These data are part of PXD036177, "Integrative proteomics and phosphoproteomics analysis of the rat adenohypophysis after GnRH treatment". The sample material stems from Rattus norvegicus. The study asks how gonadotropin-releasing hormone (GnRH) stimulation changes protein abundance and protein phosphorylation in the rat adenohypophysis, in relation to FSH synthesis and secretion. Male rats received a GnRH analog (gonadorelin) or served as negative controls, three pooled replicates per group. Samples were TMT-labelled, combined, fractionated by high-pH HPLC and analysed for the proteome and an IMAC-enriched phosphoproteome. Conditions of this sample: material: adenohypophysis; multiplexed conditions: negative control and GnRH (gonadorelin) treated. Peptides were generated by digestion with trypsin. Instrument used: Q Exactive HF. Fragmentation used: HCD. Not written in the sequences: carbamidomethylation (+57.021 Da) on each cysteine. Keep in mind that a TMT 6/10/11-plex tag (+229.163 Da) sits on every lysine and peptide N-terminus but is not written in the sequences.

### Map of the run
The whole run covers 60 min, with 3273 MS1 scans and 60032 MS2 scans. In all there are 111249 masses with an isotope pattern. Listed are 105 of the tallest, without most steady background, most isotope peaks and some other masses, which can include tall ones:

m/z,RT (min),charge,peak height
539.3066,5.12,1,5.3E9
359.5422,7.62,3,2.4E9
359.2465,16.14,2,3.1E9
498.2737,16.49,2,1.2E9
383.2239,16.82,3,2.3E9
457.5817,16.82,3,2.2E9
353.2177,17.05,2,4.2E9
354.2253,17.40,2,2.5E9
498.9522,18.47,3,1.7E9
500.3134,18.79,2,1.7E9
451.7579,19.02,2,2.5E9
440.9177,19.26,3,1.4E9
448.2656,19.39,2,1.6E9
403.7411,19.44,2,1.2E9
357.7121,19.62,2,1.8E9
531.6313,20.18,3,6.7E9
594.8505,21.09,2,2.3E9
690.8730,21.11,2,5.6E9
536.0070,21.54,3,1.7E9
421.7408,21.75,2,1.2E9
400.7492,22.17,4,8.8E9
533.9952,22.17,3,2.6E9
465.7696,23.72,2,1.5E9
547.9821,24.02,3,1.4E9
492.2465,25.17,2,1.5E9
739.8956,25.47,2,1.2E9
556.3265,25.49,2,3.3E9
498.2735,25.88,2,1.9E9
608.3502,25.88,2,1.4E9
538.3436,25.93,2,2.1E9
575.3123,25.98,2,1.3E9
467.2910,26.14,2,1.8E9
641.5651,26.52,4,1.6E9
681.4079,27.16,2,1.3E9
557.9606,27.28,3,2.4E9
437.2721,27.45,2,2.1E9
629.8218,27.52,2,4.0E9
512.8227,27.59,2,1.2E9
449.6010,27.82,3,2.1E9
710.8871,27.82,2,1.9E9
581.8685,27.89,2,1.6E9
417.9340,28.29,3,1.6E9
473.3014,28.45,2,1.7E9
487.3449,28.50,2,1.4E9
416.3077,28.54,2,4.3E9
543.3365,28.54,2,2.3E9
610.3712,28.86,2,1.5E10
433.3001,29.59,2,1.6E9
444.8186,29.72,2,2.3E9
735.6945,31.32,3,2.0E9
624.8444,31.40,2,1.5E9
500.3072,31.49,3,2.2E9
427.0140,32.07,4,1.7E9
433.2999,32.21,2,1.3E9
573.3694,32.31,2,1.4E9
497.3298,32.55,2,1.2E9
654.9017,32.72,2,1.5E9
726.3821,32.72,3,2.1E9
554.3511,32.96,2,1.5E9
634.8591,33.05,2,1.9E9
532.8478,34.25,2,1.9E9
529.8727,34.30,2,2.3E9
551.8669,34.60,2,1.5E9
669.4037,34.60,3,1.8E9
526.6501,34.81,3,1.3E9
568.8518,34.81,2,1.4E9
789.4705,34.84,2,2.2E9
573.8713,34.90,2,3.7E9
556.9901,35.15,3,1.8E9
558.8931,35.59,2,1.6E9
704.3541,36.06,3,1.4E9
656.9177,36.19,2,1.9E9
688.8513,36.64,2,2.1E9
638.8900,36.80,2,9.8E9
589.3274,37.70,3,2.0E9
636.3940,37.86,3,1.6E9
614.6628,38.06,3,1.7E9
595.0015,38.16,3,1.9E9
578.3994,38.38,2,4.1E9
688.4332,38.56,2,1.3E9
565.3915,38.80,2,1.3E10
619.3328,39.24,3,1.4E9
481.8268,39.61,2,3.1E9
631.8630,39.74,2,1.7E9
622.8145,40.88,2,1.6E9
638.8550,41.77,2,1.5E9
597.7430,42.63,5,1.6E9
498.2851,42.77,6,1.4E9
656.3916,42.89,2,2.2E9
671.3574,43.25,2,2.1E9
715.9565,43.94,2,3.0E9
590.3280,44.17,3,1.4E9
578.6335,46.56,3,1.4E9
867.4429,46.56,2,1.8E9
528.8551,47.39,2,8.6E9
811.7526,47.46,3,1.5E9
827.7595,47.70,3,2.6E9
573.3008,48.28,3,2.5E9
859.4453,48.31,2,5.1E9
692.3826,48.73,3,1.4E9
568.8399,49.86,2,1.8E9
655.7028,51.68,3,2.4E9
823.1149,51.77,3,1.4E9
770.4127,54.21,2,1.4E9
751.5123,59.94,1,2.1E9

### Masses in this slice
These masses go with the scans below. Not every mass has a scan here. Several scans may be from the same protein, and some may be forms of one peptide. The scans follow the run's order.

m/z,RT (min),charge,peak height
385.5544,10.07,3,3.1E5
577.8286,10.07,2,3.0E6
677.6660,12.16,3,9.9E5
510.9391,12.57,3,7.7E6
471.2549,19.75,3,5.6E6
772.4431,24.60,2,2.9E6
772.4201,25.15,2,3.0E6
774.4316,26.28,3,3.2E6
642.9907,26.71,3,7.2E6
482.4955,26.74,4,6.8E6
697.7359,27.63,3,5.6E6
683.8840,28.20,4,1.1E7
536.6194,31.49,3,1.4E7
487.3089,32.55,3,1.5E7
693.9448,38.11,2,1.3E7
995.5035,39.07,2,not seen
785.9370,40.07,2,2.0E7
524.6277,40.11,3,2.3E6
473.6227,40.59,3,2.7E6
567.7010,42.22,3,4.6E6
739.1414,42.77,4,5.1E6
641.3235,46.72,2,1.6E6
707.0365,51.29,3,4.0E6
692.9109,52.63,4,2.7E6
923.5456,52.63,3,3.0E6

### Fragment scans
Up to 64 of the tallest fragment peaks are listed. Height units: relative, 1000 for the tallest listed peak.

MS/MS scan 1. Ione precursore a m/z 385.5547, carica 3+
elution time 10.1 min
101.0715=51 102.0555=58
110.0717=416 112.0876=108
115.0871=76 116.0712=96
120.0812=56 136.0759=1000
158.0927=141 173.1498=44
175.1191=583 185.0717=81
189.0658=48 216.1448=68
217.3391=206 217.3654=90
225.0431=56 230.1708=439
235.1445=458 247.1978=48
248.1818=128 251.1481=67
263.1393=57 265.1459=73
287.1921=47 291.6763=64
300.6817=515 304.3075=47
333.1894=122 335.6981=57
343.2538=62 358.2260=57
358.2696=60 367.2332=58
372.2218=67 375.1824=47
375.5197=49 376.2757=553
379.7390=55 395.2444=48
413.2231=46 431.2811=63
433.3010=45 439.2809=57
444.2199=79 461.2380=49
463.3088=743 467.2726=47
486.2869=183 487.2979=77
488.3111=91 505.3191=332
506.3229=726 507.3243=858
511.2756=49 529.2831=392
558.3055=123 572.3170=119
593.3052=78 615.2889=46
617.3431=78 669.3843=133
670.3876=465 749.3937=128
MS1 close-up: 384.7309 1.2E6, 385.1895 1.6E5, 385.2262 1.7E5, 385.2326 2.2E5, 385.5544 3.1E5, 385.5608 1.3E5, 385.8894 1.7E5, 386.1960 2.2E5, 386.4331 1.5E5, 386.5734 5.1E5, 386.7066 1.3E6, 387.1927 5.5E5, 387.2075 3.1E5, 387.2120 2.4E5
Assignment: QAGPPQATR - 90%
Source protein: Synapsin-1 (Syn1, P09951)
Fragment assignments: [(101.0715, "Imm-Q"), (112.0876, "Imm-R-NH3"), (158.0927, "y(1)-NH3"), (175.1191, "y(1)"), (230.1708, "tag ion"), (358.2260, "b(1)"), (486.2869, "b(3)"), (572.3170, "y(5)")]

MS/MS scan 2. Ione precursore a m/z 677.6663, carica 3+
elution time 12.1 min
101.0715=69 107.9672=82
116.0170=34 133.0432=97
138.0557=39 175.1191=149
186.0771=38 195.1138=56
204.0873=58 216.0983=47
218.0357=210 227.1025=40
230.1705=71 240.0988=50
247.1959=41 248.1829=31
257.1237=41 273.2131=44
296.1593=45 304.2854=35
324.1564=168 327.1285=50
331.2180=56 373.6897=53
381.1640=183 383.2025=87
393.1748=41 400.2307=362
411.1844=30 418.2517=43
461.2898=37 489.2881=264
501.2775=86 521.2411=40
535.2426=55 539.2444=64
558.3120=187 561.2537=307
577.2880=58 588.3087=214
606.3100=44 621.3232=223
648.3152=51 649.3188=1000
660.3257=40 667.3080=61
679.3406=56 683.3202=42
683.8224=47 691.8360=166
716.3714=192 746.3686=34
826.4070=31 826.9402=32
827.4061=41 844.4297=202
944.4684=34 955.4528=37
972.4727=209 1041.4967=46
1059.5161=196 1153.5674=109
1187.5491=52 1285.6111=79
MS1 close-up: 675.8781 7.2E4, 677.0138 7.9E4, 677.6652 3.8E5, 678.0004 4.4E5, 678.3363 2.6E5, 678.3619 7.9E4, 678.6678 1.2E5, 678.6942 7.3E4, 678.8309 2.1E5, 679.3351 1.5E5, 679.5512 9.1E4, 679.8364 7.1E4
Assignment: TSACPPESQQQSTPQR - 99%
Source protein: Probable JmjC domain-containing histone demethylation protein 2C (Jmjd1c, A0A8I5ZN85)
Fragment assignments: [(101.0715, "Imm-Q"), (133.0432, "Imm-C(cam)"), (175.1191, "y(1)"), (195.1138, "int(PP)"), (216.0983, "int(SQ)"), (227.1025, "int(PE)"), (230.1705, "tag ion"), (257.1237, "int(QQ)"), (324.1564, "int(PPE)"), (331.2180, "b(1)"), (383.2025, "y(3)-NH3"), (400.2307, "y(3)"), (411.1844, "int(PPES)"), (418.2517, "b(2)"), (461.2898, "a(3)"), (489.2881, "b(3)"), (501.2775, "y(4)"), (539.2444, "int(PPESQ)"), (588.3087, "y(5)"), (621.3232, "a(4)"), (649.3188, "b(4)"), (667.3080, "int(PPESQQ)"), (683.3202, "y(12)-NH3^2"), (683.8224, "y(12)-NH3^2 isotope"), (691.8360, "y(12)^2"), (716.3714, "y(6)"), (746.3686, "b(5)"), (826.4070, "y(7)-H2O"), (827.4061, "y(7)-NH3"), (844.4297, "y(7)"), (944.4684, "a(7)"), (955.4528, "y(8)-NH3"), (972.4727, "b(7)"), (1041.4967, "b(8)-H2O"), (1187.5491, "b(9)"), (1285.6111, "y(11)")]

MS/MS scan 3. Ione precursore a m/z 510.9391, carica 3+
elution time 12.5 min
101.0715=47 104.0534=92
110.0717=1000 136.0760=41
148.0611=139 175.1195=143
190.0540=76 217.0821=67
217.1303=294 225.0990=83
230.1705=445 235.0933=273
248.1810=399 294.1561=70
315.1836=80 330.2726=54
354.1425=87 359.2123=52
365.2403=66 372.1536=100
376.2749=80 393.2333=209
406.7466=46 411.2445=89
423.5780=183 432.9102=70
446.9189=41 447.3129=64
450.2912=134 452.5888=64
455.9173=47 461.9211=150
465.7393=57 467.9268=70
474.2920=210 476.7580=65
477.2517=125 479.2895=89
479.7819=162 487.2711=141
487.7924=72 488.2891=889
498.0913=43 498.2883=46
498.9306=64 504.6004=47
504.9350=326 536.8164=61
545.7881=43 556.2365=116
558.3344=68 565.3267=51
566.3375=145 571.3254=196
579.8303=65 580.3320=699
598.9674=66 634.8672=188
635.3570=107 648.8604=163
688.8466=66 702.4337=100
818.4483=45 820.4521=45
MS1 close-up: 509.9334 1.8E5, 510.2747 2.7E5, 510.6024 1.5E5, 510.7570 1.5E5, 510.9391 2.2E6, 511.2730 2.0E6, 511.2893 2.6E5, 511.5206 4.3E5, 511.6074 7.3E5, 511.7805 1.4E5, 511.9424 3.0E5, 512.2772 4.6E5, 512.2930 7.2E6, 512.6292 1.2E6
Assignment: EQMKPSHSE - 99%
Source protein: Lysosomal dipeptide transporter MFSD1 (Mfsd1, D3ZV75)
Fragment assignments: [(101.0715, "Imm-Q"), (104.0534, "Imm-M"), (110.0717, "Imm-H"), (148.0611, "y(1)"), (217.0821, "y(2)-H2O"), (225.0990, "int(SH)"), (230.1705, "tag ion"), (235.0933, "y(2)"), (354.1425, "y(3)-H2O"), (359.2123, "b(1)"), (372.1536, "y(3)"), (479.2895, "b(4)-H2O^2"), (479.7819, "b(4)-NH3^2"), (487.2711, "b(2)"), (488.2891, "b(4)^2"), (504.9350, "parent-H2O^3"), (536.8164, "b(5)^2"), (556.2365, "y(5)"), (571.3254, "b(6)-H2O^2"), (580.3320, "b(6)^2"), (648.8604, "b(7)^2")]

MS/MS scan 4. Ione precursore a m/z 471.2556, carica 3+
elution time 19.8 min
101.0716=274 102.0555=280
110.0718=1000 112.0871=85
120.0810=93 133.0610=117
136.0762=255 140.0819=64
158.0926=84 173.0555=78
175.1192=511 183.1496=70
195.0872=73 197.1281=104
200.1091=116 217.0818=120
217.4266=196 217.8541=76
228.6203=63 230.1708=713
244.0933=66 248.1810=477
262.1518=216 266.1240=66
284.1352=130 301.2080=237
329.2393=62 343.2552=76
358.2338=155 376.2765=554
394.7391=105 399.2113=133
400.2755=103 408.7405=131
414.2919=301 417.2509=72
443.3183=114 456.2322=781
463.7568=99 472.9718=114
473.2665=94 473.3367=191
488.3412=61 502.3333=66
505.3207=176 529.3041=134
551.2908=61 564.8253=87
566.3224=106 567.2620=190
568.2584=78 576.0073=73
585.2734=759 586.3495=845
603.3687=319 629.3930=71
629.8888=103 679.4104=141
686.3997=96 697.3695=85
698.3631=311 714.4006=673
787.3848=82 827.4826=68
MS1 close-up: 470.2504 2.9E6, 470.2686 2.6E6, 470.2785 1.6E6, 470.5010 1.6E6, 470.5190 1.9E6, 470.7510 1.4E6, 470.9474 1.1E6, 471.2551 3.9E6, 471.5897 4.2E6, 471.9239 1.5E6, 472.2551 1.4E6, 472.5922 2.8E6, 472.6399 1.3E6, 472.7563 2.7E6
Assignment: ALGDQLEGHSR - 99%
Source protein: ubiquitinyl hydrolase 1 (Otud3, A0ABK0LGY0)
Fragment assignments: [(101.0716, "Imm-Q"), (102.0555, "Imm-E"), (110.0718, "Imm-H"), (112.0871, "Imm-R-NH3"), (158.0926, "y(1)-NH3"), (173.0555, "int(GD)"), (175.1192, "y(1)"), (195.0872, "int(GH)"), (200.1091, "y(3)^2"), (228.6203, "y(4)^2"), (230.1708, "tag ion"), (244.0933, "int(DQ)"), (262.1518, "y(2)"), (284.1352, "y(5)-H2O^2"), (301.2080, "b(1)"), (399.2113, "y(3)"), (414.2919, "b(2)"), (443.3183, "a(3)"), (456.2322, "y(4)"), (567.2620, "y(5)-H2O"), (585.2734, "y(5)"), (697.3695, "b(5)-NH3"), (698.3631, "y(6)"), (714.4006, "b(5)"), (827.4826, "b(6)")]

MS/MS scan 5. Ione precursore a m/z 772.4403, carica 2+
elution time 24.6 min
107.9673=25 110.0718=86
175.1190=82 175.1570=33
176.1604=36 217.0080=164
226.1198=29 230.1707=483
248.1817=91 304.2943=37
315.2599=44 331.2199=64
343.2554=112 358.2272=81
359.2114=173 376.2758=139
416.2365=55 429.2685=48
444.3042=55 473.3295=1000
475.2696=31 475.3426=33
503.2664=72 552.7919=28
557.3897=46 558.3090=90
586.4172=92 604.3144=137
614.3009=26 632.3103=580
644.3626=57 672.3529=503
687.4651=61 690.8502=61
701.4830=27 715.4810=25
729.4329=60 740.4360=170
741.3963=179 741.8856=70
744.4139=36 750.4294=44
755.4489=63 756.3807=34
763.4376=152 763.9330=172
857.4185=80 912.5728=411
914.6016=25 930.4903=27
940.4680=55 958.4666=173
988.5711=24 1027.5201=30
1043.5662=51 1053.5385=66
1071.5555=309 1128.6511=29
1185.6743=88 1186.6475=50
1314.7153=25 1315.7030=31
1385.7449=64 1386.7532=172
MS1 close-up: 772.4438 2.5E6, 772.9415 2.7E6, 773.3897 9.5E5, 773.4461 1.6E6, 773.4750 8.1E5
Assignment: EGSEPQTLPK - 99%
Source protein: Calpastatin (Cast, P27321)
Fragment assignments: [(226.1198, "int(PQ)"), (230.1707, "tag ion"), (331.2199, "a(1)"), (359.2114, "b(1)"), (376.2758, "y(1)"), (416.2365, "b(2)"), (473.3295, "y(2)"), (475.2696, "a(3)"), (503.2664, "b(3)"), (586.4172, "y(3)"), (604.3144, "a(4)"), (614.3009, "b(4)-H2O"), (632.3103, "b(4)"), (687.4651, "y(4)"), (763.4376, "parent-H2O^2"), (763.9330, "parent-NH3^2"), (857.4185, "b(6)"), (912.5728, "y(6)"), (940.4680, "b(7)-H2O"), (958.4666, "b(7)"), (1043.5662, "a(8)"), (1053.5385, "b(8)-H2O"), (1071.5555, "b(8)"), (1128.6511, "y(8)"), (1185.6743, "y(9)")]

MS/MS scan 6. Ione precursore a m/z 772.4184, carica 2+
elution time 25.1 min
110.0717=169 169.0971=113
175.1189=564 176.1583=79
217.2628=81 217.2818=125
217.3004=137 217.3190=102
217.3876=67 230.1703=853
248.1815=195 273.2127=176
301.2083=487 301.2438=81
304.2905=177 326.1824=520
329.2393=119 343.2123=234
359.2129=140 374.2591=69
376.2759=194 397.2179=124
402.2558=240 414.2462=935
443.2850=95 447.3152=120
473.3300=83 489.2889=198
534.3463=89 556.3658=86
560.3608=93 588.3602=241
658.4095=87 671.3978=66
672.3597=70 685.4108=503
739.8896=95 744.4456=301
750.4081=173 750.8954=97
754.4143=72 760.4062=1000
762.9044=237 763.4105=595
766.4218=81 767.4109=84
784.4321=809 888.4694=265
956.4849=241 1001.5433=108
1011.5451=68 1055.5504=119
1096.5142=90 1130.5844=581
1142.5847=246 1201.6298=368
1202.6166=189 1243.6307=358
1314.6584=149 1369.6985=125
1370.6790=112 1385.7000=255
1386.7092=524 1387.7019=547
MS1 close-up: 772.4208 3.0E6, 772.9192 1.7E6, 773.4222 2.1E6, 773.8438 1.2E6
Assignment: ATSVGDQLEAPAR - 99%
Source protein: Phospholipid-transporting ATPase (Atp8a2, A0A8I5ZQP3)
Fragment assignments: [(169.0971, "int(AP)"), (175.1189, "y(1)"), (230.1703, "tag ion"), (273.2127, "a(1)"), (301.2083, "b(1)"), (326.1824, "y(3)-NH3"), (343.2123, "y(3)"), (374.2591, "a(2)"), (397.2179, "y(4)-NH3"), (402.2558, "b(2)"), (414.2462, "y(4)"), (489.2889, "b(3)"), (560.3608, "a(4)"), (588.3602, "b(4)"), (760.4062, "b(6)"), (763.4105, "parent-H2O^2"), (766.4218, "y(7)-H2O"), (767.4109, "y(7)-NH3"), (784.4321, "y(7)"), (888.4694, "b(7)"), (956.4849, "y(9)"), (1001.5433, "b(8)"), (1055.5504, "y(10)"), (1130.5844, "b(9)"), (1142.5847, "y(11)"), (1201.6298, "b(10)"), (1243.6307, "y(12)")]

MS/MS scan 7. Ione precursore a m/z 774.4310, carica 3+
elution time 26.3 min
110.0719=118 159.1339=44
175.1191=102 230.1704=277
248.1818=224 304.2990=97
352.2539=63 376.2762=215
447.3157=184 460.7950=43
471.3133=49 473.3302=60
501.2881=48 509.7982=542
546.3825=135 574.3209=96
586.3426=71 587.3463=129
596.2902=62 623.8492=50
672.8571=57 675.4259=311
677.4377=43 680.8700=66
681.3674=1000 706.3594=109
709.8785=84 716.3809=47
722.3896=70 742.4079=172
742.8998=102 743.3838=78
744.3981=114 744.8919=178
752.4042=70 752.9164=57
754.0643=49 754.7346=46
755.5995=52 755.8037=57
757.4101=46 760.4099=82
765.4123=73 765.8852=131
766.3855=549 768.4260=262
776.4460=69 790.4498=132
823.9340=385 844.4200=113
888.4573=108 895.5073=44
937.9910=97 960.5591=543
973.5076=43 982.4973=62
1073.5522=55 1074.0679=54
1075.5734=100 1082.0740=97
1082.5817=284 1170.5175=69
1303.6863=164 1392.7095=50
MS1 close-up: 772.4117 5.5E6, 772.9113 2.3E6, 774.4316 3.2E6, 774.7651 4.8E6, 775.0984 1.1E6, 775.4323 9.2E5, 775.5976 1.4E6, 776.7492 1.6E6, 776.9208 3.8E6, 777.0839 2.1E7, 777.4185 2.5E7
Assignment: RKCDEVDGIDEVAK - 99%
Source protein: Poly [ADP-ribose] polymerase 1 (Parp1, P27008)
Fragment assignments: [(230.1704, "tag ion"), (376.2762, "y(1)"), (447.3157, "y(2)"), (501.2881, "b(4)-NH3^2"), (509.7982, "b(4)^2"), (546.3825, "y(3)"), (574.3209, "b(5)^2"), (623.8492, "b(6)^2"), (672.8571, "b(7)-NH3^2"), (675.4259, "y(4)"), (681.3674, "b(7)^2"), (709.8785, "b(8)^2"), (757.4101, "b(9)-H2O^2"), (768.4260, "parent-H2O^3"), (790.4498, "y(5)"), (823.9340, "b(10)^2"), (888.4573, "b(11)^2"), (937.9910, "b(12)^2"), (960.5591, "y(7)"), (973.5076, "b(13)^2"), (1303.6863, "y(10)")]

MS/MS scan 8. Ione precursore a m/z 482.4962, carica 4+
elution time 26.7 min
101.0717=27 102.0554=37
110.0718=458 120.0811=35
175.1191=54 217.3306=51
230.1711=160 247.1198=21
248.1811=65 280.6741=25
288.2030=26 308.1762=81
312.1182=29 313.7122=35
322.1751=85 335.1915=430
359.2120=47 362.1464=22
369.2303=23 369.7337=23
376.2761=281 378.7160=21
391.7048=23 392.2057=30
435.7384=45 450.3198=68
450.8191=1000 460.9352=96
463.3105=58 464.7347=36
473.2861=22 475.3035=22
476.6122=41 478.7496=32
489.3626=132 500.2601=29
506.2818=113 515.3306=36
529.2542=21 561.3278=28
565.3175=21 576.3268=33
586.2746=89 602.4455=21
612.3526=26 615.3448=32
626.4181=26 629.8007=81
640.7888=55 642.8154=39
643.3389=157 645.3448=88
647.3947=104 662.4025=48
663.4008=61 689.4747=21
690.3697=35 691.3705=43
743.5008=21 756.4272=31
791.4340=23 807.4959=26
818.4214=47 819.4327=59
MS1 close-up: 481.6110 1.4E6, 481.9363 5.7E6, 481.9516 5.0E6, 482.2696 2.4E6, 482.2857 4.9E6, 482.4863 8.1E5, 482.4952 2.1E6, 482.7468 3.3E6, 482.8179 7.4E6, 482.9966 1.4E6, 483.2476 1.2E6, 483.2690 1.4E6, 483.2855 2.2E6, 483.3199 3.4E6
Assignment: EFHLNESGDPSSK + a sodium ion in place of a proton (+21.982 Da) (site open) - 90%
Source protein: Protein SET (Set, Q63945)
Fragment assignments: [(102.0554, "Imm-E"), (110.0718, "Imm-H"), (120.0811, "Imm-F"), (230.1711, "tag ion"), (322.1751, "b(3)^2"), (359.2120, "b(1)"), (376.2761, "y(1)"), (378.7160, "b(4)^2"), (435.7384, "b(5)^2"), (463.3105, "y(2)"), (464.7347, "y(7)^2"), (500.2601, "b(6)^2"), (506.2818, "b(2)"), (529.2542, "y(8)^2"), (586.2746, "y(9)^2"), (615.3448, "a(3)"), (640.7888, "b(9)^2"), (642.8154, "y(10)^2"), (643.3389, "b(3)"), (647.3947, "y(4)"), (756.4272, "b(4)")]

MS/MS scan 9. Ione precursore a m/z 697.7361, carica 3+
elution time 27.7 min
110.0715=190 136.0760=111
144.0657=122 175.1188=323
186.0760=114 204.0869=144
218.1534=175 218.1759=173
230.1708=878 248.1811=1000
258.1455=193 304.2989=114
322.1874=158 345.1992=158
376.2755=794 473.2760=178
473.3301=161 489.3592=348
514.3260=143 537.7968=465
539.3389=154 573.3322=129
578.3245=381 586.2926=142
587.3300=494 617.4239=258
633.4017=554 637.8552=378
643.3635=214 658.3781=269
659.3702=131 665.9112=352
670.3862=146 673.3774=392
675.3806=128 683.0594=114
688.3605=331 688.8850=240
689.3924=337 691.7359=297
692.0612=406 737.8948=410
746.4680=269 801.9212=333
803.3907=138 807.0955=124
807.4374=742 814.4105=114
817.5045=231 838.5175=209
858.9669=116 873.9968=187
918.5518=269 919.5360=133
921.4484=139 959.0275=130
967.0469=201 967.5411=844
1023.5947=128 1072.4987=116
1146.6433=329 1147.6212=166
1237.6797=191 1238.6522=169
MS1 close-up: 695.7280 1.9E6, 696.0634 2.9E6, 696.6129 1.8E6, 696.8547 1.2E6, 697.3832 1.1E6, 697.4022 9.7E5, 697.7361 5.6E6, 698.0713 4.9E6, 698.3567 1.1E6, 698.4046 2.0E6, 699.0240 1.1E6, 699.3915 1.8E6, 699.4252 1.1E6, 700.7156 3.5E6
Assignment: DNKEEVTAEQLK - 99%
Source protein: U3 small nucleolar RNA-associated protein 11 (Utp11, A6IS47)
Fragment assignments: [(230.1708, "tag ion"), (345.1992, "b(1)"), (376.2755, "y(1)"), (473.2760, "b(4)^2"), (489.3592, "y(2)"), (537.7968, "b(5)^2"), (578.3245, "b(6)-H2O^2"), (587.3300, "b(6)^2"), (617.4239, "y(3)"), (637.8552, "b(7)^2"), (673.3774, "b(8)^2"), (691.7359, "parent-H2O^3"), (692.0612, "parent-NH3^3"), (737.8948, "b(9)^2"), (746.4680, "y(4)"), (801.9212, "b(10)^2"), (817.5045, "y(5)"), (873.9968, "y(11)^2"), (918.5518, "y(6)"), (1146.6433, "y(8)")]

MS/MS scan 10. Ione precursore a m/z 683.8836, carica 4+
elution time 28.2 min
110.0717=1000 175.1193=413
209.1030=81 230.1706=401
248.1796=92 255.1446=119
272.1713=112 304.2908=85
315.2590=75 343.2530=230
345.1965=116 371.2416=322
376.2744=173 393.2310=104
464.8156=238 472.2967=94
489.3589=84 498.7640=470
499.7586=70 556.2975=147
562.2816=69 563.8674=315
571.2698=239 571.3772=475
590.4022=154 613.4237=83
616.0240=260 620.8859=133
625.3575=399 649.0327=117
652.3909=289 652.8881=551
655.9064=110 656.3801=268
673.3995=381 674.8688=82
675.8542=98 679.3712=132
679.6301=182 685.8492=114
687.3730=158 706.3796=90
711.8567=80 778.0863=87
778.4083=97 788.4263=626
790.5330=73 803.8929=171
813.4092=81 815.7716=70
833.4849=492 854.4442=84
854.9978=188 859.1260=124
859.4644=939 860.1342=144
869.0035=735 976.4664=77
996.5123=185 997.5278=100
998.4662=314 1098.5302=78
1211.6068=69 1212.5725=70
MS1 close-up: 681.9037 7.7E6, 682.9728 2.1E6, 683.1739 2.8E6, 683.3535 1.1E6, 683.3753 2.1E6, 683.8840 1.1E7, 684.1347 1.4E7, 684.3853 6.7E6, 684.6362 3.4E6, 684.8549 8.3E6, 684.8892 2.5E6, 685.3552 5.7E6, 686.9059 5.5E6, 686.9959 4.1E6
Assignment: IVEKPTPSGPSGGAHADGSQIIR - 99%
Source protein: Presequence protease, mitochondrial (Pitrm1, A0A0G2K6D5)
Fragment assignments: [(110.0717, "Imm-H"), (175.1193, "y(1)"), (209.1030, "int(AH)"), (230.1706, "tag ion"), (315.2590, "a(1)"), (343.2530, "b(1)"), (464.8156, "b(4)^2"), (498.7640, "y(9)^2"), (563.8674, "b(6)^2"), (625.3575, "b(15)^3"), (649.0327, "b(16)^3"), (655.9064, "b(8)^2"), (656.3801, "y(6)-NH3"), (673.3995, "y(6)"), (679.3712, "parent-H2O^4"), (679.6301, "parent-NH3^4"), (687.3730, "b(17)^3"), (706.3796, "b(18)^3"), (711.8567, "y(15)^2"), (778.0863, "b(20)^3"), (788.4263, "y(7)"), (803.8929, "y(17)^2"), (815.7716, "b(21)^3"), (833.4849, "b(13)^2"), (859.4644, "y(8)"), (869.0035, "b(14)^2"), (996.5123, "y(9)")]

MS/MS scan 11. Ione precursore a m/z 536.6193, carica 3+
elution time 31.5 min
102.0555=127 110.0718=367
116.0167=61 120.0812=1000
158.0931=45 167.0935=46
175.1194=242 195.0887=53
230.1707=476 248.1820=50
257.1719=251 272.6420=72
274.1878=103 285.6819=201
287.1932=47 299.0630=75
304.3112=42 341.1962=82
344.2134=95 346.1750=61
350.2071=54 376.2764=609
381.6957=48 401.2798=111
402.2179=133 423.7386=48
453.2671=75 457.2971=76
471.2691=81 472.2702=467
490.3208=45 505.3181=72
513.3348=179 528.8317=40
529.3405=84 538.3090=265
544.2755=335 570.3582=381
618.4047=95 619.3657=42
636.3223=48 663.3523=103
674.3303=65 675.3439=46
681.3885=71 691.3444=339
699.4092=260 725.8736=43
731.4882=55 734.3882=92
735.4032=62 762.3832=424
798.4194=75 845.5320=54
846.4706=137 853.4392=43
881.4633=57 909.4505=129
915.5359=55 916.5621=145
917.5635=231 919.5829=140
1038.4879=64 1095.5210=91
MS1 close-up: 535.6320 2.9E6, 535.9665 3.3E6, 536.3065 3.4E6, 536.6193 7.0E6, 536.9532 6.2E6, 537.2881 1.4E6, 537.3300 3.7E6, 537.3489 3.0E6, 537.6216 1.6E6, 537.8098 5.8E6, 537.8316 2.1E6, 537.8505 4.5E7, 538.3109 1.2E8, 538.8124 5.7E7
Assignment: GPCFAFEGHK - 99%
Source protein: Vacuolar protein sorting-associated protein 11 homolog (Vps11, D3ZTB4)
Fragment assignments: [(102.0555, "Imm-E"), (110.0718, "Imm-H"), (120.0812, "Imm-F"), (167.0935, "int(GH-CO)"), (195.0887, "int(GH)"), (230.1707, "tag ion"), (257.1719, "y(2)^2"), (285.6819, "y(3)^2"), (287.1932, "b(1)"), (341.1962, "y(4)-H2O^2"), (350.2071, "y(4)^2"), (376.2764, "y(1)"), (423.7386, "y(5)^2"), (513.3348, "y(2)"), (544.2755, "b(3)"), (570.3582, "y(3)"), (663.3523, "a(4)"), (681.3885, "y(4)-H2O"), (691.3444, "b(4)"), (699.4092, "y(4)"), (734.3882, "a(5)"), (762.3832, "b(5)"), (846.4706, "y(5)"), (881.4633, "a(6)"), (909.4505, "b(6)"), (1038.4879, "b(7)"), (1095.5210, "b(8)")]

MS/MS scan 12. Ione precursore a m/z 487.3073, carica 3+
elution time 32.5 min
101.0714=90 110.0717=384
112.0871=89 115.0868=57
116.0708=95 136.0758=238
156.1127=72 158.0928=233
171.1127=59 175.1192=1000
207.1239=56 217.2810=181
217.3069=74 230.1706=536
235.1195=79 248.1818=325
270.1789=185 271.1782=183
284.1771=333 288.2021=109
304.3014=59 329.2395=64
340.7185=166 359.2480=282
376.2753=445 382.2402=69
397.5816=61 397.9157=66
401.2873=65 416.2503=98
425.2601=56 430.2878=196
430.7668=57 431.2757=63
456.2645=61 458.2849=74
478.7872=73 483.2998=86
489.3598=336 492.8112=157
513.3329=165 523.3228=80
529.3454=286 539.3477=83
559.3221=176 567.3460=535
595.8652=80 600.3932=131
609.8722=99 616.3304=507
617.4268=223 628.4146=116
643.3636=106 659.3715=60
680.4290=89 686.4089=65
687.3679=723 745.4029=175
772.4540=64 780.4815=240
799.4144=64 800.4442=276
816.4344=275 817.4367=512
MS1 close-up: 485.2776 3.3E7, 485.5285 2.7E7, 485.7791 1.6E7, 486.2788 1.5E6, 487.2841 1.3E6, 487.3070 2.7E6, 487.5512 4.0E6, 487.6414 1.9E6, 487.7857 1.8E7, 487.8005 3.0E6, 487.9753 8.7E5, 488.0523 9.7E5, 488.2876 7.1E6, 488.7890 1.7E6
Assignment: VTHLYQLK - 99%
Source protein: Vacuolar protein sorting-associated protein 11 homolog (Vps11, D3ZTB4)
Fragment assignments: [(101.0714, "Imm-Q"), (110.0717, "Imm-H"), (136.0758, "Imm-Y"), (230.1706, "tag ion"), (284.1771, "b(3)^2"), (329.2395, "b(1)"), (340.7185, "b(4)^2"), (359.2480, "y(1)-NH3"), (376.2753, "y(1)"), (430.2878, "b(2)"), (489.3598, "y(2)"), (539.3477, "a(3)"), (567.3460, "b(3)"), (600.3932, "y(3)-NH3"), (680.4290, "b(4)"), (780.4815, "y(4)")]

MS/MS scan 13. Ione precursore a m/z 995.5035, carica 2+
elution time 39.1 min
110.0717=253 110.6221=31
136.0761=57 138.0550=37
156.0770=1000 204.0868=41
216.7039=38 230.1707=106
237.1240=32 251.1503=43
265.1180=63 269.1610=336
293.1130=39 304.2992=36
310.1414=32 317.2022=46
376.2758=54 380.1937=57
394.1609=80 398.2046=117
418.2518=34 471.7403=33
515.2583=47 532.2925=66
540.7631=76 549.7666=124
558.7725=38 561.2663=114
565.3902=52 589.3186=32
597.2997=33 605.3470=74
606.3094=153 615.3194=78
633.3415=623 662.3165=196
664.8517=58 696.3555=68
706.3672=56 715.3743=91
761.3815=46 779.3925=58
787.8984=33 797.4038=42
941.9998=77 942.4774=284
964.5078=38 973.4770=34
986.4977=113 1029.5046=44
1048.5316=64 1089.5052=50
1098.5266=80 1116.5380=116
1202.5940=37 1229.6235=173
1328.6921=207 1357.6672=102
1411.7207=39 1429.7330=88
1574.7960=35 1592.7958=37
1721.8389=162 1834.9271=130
Assignment: STGGTPPDSSLVTYELH - 99%
Source protein: Dynactin subunit 2 (Dctn2, Q6AYH5)
Fragment assignments: [(110.0717, "Imm-H"), (136.0761, "Imm-Y"), (156.0770, "y(1)"), (230.1707, "tag ion"), (237.1240, "int(TY-CO)"), (251.1503, "y(2)-H2O"), (265.1180, "int(TY)"), (269.1610, "y(2)"), (293.1130, "int(YE)"), (310.1414, "int(PPD)"), (317.2022, "b(1)"), (380.1937, "y(3)-H2O"), (394.1609, "int(TYE)"), (398.2046, "y(3)"), (418.2518, "b(2)"), (532.2925, "b(4)"), (561.2663, "y(4)"), (605.3470, "a(5)"), (633.3415, "b(5)"), (662.3165, "y(5)"), (761.3815, "y(6)"), (942.4774, "b(8)"), (986.4977, "parent-H2O^2"), (1029.5046, "b(9)"), (1048.5316, "y(9)"), (1098.5266, "b(10)-H2O"), (1116.5380, "b(10)"), (1229.6235, "b(11)"), (1328.6921, "b(12)"), (1357.6672, "y(12)"), (1411.7207, "b(13)-H2O"), (1429.7330, "b(13)"), (1574.7960, "b(14)-H2O"), (1592.7958, "b(14)"), (1721.8389, "b(15)"), (1834.9271, "b(16)")]

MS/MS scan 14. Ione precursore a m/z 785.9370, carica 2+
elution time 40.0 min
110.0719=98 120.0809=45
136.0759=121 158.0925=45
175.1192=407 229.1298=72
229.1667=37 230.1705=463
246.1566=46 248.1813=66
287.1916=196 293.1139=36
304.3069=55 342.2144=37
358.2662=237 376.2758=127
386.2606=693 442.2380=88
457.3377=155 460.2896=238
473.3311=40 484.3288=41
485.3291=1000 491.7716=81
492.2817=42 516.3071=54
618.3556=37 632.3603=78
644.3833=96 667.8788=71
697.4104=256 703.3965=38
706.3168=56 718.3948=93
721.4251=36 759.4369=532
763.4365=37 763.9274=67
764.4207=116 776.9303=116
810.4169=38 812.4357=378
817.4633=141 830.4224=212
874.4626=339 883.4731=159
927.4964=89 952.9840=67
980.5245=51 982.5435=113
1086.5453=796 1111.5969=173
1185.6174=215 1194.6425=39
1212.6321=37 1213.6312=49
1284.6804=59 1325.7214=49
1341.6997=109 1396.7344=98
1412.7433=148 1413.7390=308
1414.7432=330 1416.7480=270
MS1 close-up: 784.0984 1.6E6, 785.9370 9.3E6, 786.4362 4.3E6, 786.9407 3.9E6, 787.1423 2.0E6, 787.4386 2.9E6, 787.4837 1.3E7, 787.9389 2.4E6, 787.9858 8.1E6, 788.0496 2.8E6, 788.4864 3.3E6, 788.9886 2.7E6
Assignment: GVVPDDAVETLAR - 99%
Source protein: Calpastatin (Cast, P27321)
Fragment assignments: [(158.0925, "y(1)-NH3"), (175.1192, "y(1)"), (229.1298, "y(2)-NH3"), (230.1705, "tag ion"), (246.1566, "y(2)"), (287.1916, "b(1)"), (342.2144, "y(3)-NH3"), (358.2662, "a(2)"), (386.2606, "b(2)"), (457.3377, "a(3)"), (460.2896, "y(4)"), (485.3291, "b(3)"), (697.4104, "b(5)"), (759.4369, "y(7)"), (776.9303, "parent-H2O^2"), (812.4357, "b(6)"), (874.4626, "y(8)"), (883.4731, "b(7)"), (982.5435, "b(8)"), (1086.5453, "y(10)"), (1185.6174, "y(11)"), (1212.6321, "b(10)"), (1213.6312, "b(10) isotope"), (1284.6804, "y(12)"), (1325.7214, "b(11)")]

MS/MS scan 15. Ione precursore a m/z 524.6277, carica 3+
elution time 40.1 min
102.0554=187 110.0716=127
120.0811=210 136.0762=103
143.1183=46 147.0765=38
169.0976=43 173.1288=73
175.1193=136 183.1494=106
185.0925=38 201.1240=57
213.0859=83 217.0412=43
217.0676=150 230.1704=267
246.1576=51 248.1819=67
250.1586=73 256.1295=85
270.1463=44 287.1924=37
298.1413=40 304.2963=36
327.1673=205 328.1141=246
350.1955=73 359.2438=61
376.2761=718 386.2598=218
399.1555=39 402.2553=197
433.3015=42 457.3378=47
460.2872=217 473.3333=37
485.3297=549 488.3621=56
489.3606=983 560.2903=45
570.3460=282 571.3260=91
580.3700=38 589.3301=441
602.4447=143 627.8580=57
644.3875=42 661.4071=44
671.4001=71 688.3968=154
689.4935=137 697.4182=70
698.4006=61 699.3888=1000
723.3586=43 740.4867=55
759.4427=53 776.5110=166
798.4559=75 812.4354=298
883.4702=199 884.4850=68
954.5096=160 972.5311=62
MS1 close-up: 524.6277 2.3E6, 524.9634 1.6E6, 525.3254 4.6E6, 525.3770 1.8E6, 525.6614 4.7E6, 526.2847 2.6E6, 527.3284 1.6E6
Assignment: GVVPDDAVETLAR picked at isotope +1 - 99%
Source protein: Calpastatin (Cast, P27321)
Fragment assignments: [(102.0554, "Imm-E"), (175.1193, "y(1)"), (230.1704, "tag ion"), (246.1576, "y(2)"), (287.1924, "b(1)"), (328.1141, "int(PDD)"), (359.2438, "y(3)"), (386.2598, "b(2)"), (457.3378, "a(3)"), (460.2872, "y(4)"), (485.3297, "b(3)"), (571.3260, "y(5)-H2O"), (589.3301, "y(5)"), (688.3968, "y(6)"), (697.4182, "b(5)"), (759.4427, "y(7)"), (812.4354, "b(6)"), (883.4702, "b(7)")]

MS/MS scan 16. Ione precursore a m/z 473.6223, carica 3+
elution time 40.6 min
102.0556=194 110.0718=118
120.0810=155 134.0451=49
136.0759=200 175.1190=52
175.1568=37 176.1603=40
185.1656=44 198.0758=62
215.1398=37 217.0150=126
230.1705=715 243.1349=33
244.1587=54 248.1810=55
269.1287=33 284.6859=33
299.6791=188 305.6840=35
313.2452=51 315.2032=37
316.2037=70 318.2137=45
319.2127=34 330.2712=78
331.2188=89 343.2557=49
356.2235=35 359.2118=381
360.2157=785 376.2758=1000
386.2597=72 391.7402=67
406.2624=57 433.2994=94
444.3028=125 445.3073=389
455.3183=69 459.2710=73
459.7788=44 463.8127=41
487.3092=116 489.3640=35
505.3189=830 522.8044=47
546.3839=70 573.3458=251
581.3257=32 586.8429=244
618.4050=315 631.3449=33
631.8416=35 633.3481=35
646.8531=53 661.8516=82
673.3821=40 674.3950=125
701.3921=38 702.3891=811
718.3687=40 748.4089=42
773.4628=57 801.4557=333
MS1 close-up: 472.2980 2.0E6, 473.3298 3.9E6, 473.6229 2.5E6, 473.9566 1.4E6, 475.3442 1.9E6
Assignment: TIEEVIEK - 90%; or TLEEVLEK - 5%
Source protein: Presequence protease, mitochondrial (Pitrm1, A0A0G2K6D5)
Fragment assignments under the best match: [(102.0556, "Imm-E"), (215.1398, "int(IE-CO)"), (230.1705, "tag ion"), (243.1349, "int(IE)"), (244.1587, "y(2)-H2O^2"), (331.2188, "b(1)"), (376.2758, "y(1)"), (444.3028, "b(2)"), (487.3092, "y(2)-H2O"), (505.3189, "y(2)"), (573.3458, "b(3)"), (618.4050, "y(3)"), (674.3950, "a(4)"), (702.3891, "b(4)"), (773.4628, "a(5)"), (801.4557, "b(5)")]

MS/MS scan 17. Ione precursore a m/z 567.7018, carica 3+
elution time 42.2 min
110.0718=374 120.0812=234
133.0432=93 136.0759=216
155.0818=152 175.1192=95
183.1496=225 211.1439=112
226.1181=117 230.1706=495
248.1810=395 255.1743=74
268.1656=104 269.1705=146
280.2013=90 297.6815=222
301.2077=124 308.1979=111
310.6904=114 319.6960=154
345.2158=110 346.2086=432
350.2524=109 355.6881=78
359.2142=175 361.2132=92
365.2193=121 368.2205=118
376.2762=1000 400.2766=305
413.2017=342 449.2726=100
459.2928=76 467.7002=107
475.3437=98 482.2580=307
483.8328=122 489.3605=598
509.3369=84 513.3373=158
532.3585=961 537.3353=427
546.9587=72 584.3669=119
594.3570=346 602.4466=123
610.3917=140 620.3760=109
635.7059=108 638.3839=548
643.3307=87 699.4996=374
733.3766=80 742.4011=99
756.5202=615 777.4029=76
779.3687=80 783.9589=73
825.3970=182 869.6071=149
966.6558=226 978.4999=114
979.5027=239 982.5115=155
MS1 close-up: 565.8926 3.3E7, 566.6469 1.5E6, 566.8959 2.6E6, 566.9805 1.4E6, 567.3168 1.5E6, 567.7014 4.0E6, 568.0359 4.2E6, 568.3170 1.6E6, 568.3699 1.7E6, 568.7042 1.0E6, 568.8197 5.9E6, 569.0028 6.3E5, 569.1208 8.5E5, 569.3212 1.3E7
Assignment: AVHTPPLGPILK - 99%
Source protein: Equilibrative nucleoside transporter 3 (Slc29a3, Q80WK7)
Fragment assignments: [(110.0718, "Imm-H"), (155.0818, "int(GP)"), (183.1496, "int(PL-CO)"), (211.1439, "int(PL)"), (230.1706, "tag ion"), (268.1656, "int(PLG)"), (269.1705, "b(3)^2"), (301.2077, "b(1)"), (308.1979, "int(PPL)"), (310.6904, "b(4)-H2O^2"), (319.6960, "b(4)^2"), (350.2524, "y(4)^2"), (359.2142, "b(5)-H2O^2"), (365.2193, "int(PPLG)"), (368.2205, "b(5)^2"), (376.2762, "y(1)"), (400.2766, "b(2)"), (483.8328, "y(7)^2"), (489.3605, "y(2)"), (509.3369, "a(3)"), (532.3585, "y(8)^2"), (537.3353, "b(3)"), (602.4466, "y(3)"), (610.3917, "a(4)"), (620.3760, "b(4)-H2O"), (638.3839, "b(4)"), (699.4996, "y(4)"), (756.5202, "y(5)"), (869.6071, "y(6)"), (966.6558, "y(7)")]

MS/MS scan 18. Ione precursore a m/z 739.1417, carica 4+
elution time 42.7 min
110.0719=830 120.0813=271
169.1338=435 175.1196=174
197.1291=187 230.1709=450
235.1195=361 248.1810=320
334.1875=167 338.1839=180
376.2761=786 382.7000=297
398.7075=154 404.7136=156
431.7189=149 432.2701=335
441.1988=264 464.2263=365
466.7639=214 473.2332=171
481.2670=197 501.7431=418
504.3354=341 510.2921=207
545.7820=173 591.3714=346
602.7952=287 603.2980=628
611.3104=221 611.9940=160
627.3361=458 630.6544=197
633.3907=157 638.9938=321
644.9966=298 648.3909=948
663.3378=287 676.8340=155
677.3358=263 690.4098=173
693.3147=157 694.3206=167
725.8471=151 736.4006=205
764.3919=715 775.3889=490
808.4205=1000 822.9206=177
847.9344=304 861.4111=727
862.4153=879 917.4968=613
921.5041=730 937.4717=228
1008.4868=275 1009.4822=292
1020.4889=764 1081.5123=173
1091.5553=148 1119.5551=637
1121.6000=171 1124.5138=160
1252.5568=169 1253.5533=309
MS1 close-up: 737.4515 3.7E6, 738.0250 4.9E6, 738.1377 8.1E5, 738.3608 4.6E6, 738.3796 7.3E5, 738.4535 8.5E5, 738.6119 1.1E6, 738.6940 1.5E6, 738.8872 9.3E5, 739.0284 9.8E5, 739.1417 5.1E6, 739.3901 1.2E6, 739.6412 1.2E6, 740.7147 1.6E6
Assignment: TTPMDSTGVPHVLEHTVLCGSQK picked at isotope +1 - 99%
Source protein: Presequence protease, mitochondrial (Pitrm1, A0A0G2K6D5)
Fragment assignments: [(110.0719, "Imm-H"), (169.1338, "int(VP-CO)"), (197.1291, "int(VP)"), (230.1709, "tag ion"), (235.1195, "int(PH)"), (334.1875, "int(VPH)"), (338.1839, "int(HTV)"), (376.2761, "y(1)"), (404.7136, "y(5)^2"), (432.2701, "b(2)"), (504.3354, "y(2)"), (591.3714, "y(3)"), (611.3104, "b(15)^3"), (611.9940, "y(14)^3"), (644.9966, "b(16)^3"), (648.3909, "y(4)"), (677.3358, "b(11)^2"), (775.3889, "b(5)"), (808.4205, "y(5)"), (847.9344, "b(14)^2"), (862.4153, "b(6)"), (917.4968, "y(14)^2"), (921.5041, "y(6)"), (1020.4889, "b(8)"), (1091.5553, "a(9)"), (1119.5551, "b(9)")]

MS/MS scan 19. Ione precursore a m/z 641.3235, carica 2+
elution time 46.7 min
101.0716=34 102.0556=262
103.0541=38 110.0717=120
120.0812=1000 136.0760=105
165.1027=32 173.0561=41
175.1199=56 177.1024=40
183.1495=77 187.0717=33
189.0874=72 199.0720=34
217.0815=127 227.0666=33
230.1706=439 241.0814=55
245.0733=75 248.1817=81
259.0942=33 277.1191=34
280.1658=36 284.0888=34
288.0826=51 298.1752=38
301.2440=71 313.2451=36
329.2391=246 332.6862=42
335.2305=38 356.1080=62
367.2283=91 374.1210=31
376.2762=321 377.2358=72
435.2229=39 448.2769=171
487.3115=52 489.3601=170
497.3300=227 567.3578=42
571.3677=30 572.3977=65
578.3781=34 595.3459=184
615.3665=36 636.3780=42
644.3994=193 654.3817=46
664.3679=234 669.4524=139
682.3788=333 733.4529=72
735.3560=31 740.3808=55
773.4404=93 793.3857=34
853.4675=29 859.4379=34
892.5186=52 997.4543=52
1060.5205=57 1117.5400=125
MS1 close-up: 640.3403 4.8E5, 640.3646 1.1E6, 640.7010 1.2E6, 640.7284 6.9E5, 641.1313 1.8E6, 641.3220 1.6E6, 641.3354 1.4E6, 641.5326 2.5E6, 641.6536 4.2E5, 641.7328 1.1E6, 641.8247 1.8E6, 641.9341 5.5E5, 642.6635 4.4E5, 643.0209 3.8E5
Assignment: no reliable match

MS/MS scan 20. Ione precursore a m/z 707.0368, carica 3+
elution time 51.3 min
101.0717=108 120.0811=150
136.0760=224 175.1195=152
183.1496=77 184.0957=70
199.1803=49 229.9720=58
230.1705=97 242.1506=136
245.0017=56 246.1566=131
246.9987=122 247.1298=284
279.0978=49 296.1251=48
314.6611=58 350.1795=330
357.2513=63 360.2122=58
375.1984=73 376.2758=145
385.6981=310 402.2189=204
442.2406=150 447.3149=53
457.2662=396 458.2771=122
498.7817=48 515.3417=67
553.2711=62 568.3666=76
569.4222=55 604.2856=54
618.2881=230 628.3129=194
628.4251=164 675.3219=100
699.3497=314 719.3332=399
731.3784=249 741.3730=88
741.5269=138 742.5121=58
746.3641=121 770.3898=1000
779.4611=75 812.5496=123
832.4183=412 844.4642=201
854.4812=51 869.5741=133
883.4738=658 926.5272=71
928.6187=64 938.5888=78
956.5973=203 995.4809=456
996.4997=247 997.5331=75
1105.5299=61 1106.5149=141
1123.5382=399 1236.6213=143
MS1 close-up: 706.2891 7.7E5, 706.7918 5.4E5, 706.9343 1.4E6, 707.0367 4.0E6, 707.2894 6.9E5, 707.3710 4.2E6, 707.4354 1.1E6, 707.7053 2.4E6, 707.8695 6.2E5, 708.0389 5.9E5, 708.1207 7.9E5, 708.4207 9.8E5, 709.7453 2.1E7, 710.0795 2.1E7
Assignment: GDPEAALIQYLTNEEAR - 99%
Source protein: RNA binding motif protein 27 (Rbm27, A0ABK0L4J7)
Fragment assignments: [(101.0717, "Imm-Q"), (136.0760, "Imm-Y"), (175.1195, "y(1)"), (230.1705, "tag ion"), (242.1506, "int(IQ)"), (246.1566, "y(2)"), (375.1984, "y(3)"), (402.2189, "b(2)"), (553.2711, "y(9)-H2O^2"), (618.2881, "y(5)"), (628.3129, "b(4)"), (699.3497, "b(5)"), (719.3332, "y(6)"), (770.3898, "b(6)"), (832.4183, "y(7)"), (883.4738, "b(7)"), (995.4809, "y(8)"), (1105.5299, "y(9)-H2O"), (1106.5149, "y(9)-NH3"), (1123.5382, "y(9)"), (1236.6213, "y(10)")]

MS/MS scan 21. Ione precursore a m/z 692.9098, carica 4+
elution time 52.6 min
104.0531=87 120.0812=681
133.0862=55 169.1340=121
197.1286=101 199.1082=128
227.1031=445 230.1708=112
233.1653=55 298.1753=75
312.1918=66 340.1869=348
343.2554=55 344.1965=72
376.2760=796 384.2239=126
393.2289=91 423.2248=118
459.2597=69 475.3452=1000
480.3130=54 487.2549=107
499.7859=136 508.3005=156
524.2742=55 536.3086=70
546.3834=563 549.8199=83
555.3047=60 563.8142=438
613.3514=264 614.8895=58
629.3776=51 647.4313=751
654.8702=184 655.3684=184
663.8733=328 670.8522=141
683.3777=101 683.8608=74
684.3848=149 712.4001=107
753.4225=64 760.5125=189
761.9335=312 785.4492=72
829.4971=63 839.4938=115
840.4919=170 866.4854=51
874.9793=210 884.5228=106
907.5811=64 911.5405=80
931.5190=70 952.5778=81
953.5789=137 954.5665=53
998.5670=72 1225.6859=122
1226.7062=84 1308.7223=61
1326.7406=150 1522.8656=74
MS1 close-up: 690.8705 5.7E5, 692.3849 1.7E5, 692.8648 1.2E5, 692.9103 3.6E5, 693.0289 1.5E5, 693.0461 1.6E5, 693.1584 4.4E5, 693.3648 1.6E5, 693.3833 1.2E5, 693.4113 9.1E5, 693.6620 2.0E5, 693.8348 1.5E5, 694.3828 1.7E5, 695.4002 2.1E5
Assignment: IHGFTVNQVTPVPELFLTAVK - 99%
Source protein: Presequence protease, mitochondrial (Pitrm1, A0A0G2K6D5)
Fragment assignments: [(120.0812, "Imm-F"), (169.1340, "int(PV-CO)"), (197.1286, "int(PV)"), (199.1082, "int(TP)"), (227.1031, "int(PE)"), (230.1708, "tag ion"), (298.1753, "int(VTP)"), (340.1869, "int(PEL)"), (343.2554, "b(1)"), (376.2760, "y(1)"), (384.2239, "b(5)-H2O^2"), (393.2289, "b(5)^2"), (423.2248, "int(PVPE)"), (475.3452, "y(2)"), (480.3130, "b(2)"), (487.2549, "int(PELF)"), (499.7859, "b(7)^2"), (536.3086, "int(PVPEL)"), (546.3834, "y(3)"), (555.3047, "b(8)-NH3^2"), (563.8142, "b(8)^2"), (613.3514, "b(9)^2"), (647.4313, "y(4)"), (654.8702, "b(10)-H2O^2"), (655.3684, "b(10)-NH3^2"), (663.8733, "b(10)^2"), (683.3777, "int(PVPELF)"), (712.4001, "b(11)^2"), (753.4225, "b(12)-NH3^2"), (760.5125, "y(5)"), (761.9335, "b(12)^2"), (785.4492, "b(5)"), (874.9793, "b(14)^2"), (884.5228, "b(6)"), (907.5811, "y(6)"), (931.5190, "b(15)^2"), (998.5670, "b(7)"), (1225.6859, "b(9)"), (1308.7223, "b(10)-H2O"), (1326.7406, "b(10)"), (1522.8656, "b(12)")]

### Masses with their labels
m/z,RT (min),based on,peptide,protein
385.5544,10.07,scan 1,QAGPPQATR,Syn1
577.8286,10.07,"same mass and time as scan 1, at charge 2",QAGPPQATR,Syn1
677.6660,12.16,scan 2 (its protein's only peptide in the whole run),TSACPPESQQQSTPQR,Jmjd1c (rests on one peptide)
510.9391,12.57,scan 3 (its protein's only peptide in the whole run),EQMKPSHSE,Mfsd1 (rests on one peptide)
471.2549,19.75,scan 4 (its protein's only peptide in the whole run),ALGDQLEGHSR,Otud3 (rests on one peptide)
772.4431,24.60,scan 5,EGSEPQTLPK,Cast
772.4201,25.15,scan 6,ATSVGDQLEAPAR,Atp8a2
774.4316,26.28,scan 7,RKCDEVDGIDEVAK,Parp1
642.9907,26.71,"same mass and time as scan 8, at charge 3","EFHLNESGDPSSK and a sodium ion in place of a proton (+21.982 Da), position not fixed by the fragments",Set
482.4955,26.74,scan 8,"EFHLNESGDPSSK and a sodium ion in place of a proton (+21.982 Da), position not fixed by the fragments",Set
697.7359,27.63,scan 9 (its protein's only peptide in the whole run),DNKEEVTAEQLK,Utp11 (rests on one peptide)
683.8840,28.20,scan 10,IVEKPTPSGPSGGAHADGSQIIR,Pitrm1
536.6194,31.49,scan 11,GPCFAFEGHK,Vps11
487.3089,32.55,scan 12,VTHLYQLK,Vps11
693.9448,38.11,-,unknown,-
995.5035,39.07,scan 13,STGGTPPDSSLVTYELH,Dctn2
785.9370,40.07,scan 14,GVVPDDAVETLAR,Cast
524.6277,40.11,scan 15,GVVPDDAVETLAR picked at isotope +1,Cast
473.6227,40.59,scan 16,TIEEVIEK,Pitrm1
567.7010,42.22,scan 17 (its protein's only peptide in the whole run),AVHTPPLGPILK,Slc29a3 (rests on one peptide)
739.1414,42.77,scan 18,TTPMDSTGVPHVLEHTVLCGSQK picked at isotope +1,Pitrm1
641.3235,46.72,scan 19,unknown,-
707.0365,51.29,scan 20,GDPEAALIQYLTNEEAR,Rbm27
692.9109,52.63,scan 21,IHGFTVNQVTPVPELFLTAVK,Pitrm1
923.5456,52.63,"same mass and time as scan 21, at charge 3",IHGFTVNQVTPVPELFLTAVK,Pitrm1

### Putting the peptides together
- Scans 5, 14 and 15: 2 peptides of Calpastatin (Cast, P27321). These scans cover residues 94-103 and 432-444 of its 713 residues.
- Scans 10, 16, 18 and 21: 4 peptides of Presequence protease, mitochondrial (Pitrm1, A0A0G2K6D5). These scans cover residues 45-65, 93-115, 410-417 and 816-838 of its 1035 residues.
- Scans 11 and 12: 2 peptides of Vacuolar protein sorting-associated protein 11 homolog (Vps11, D3ZTB4). These scans cover residues 87-94 and 264-273 of its 941 residues.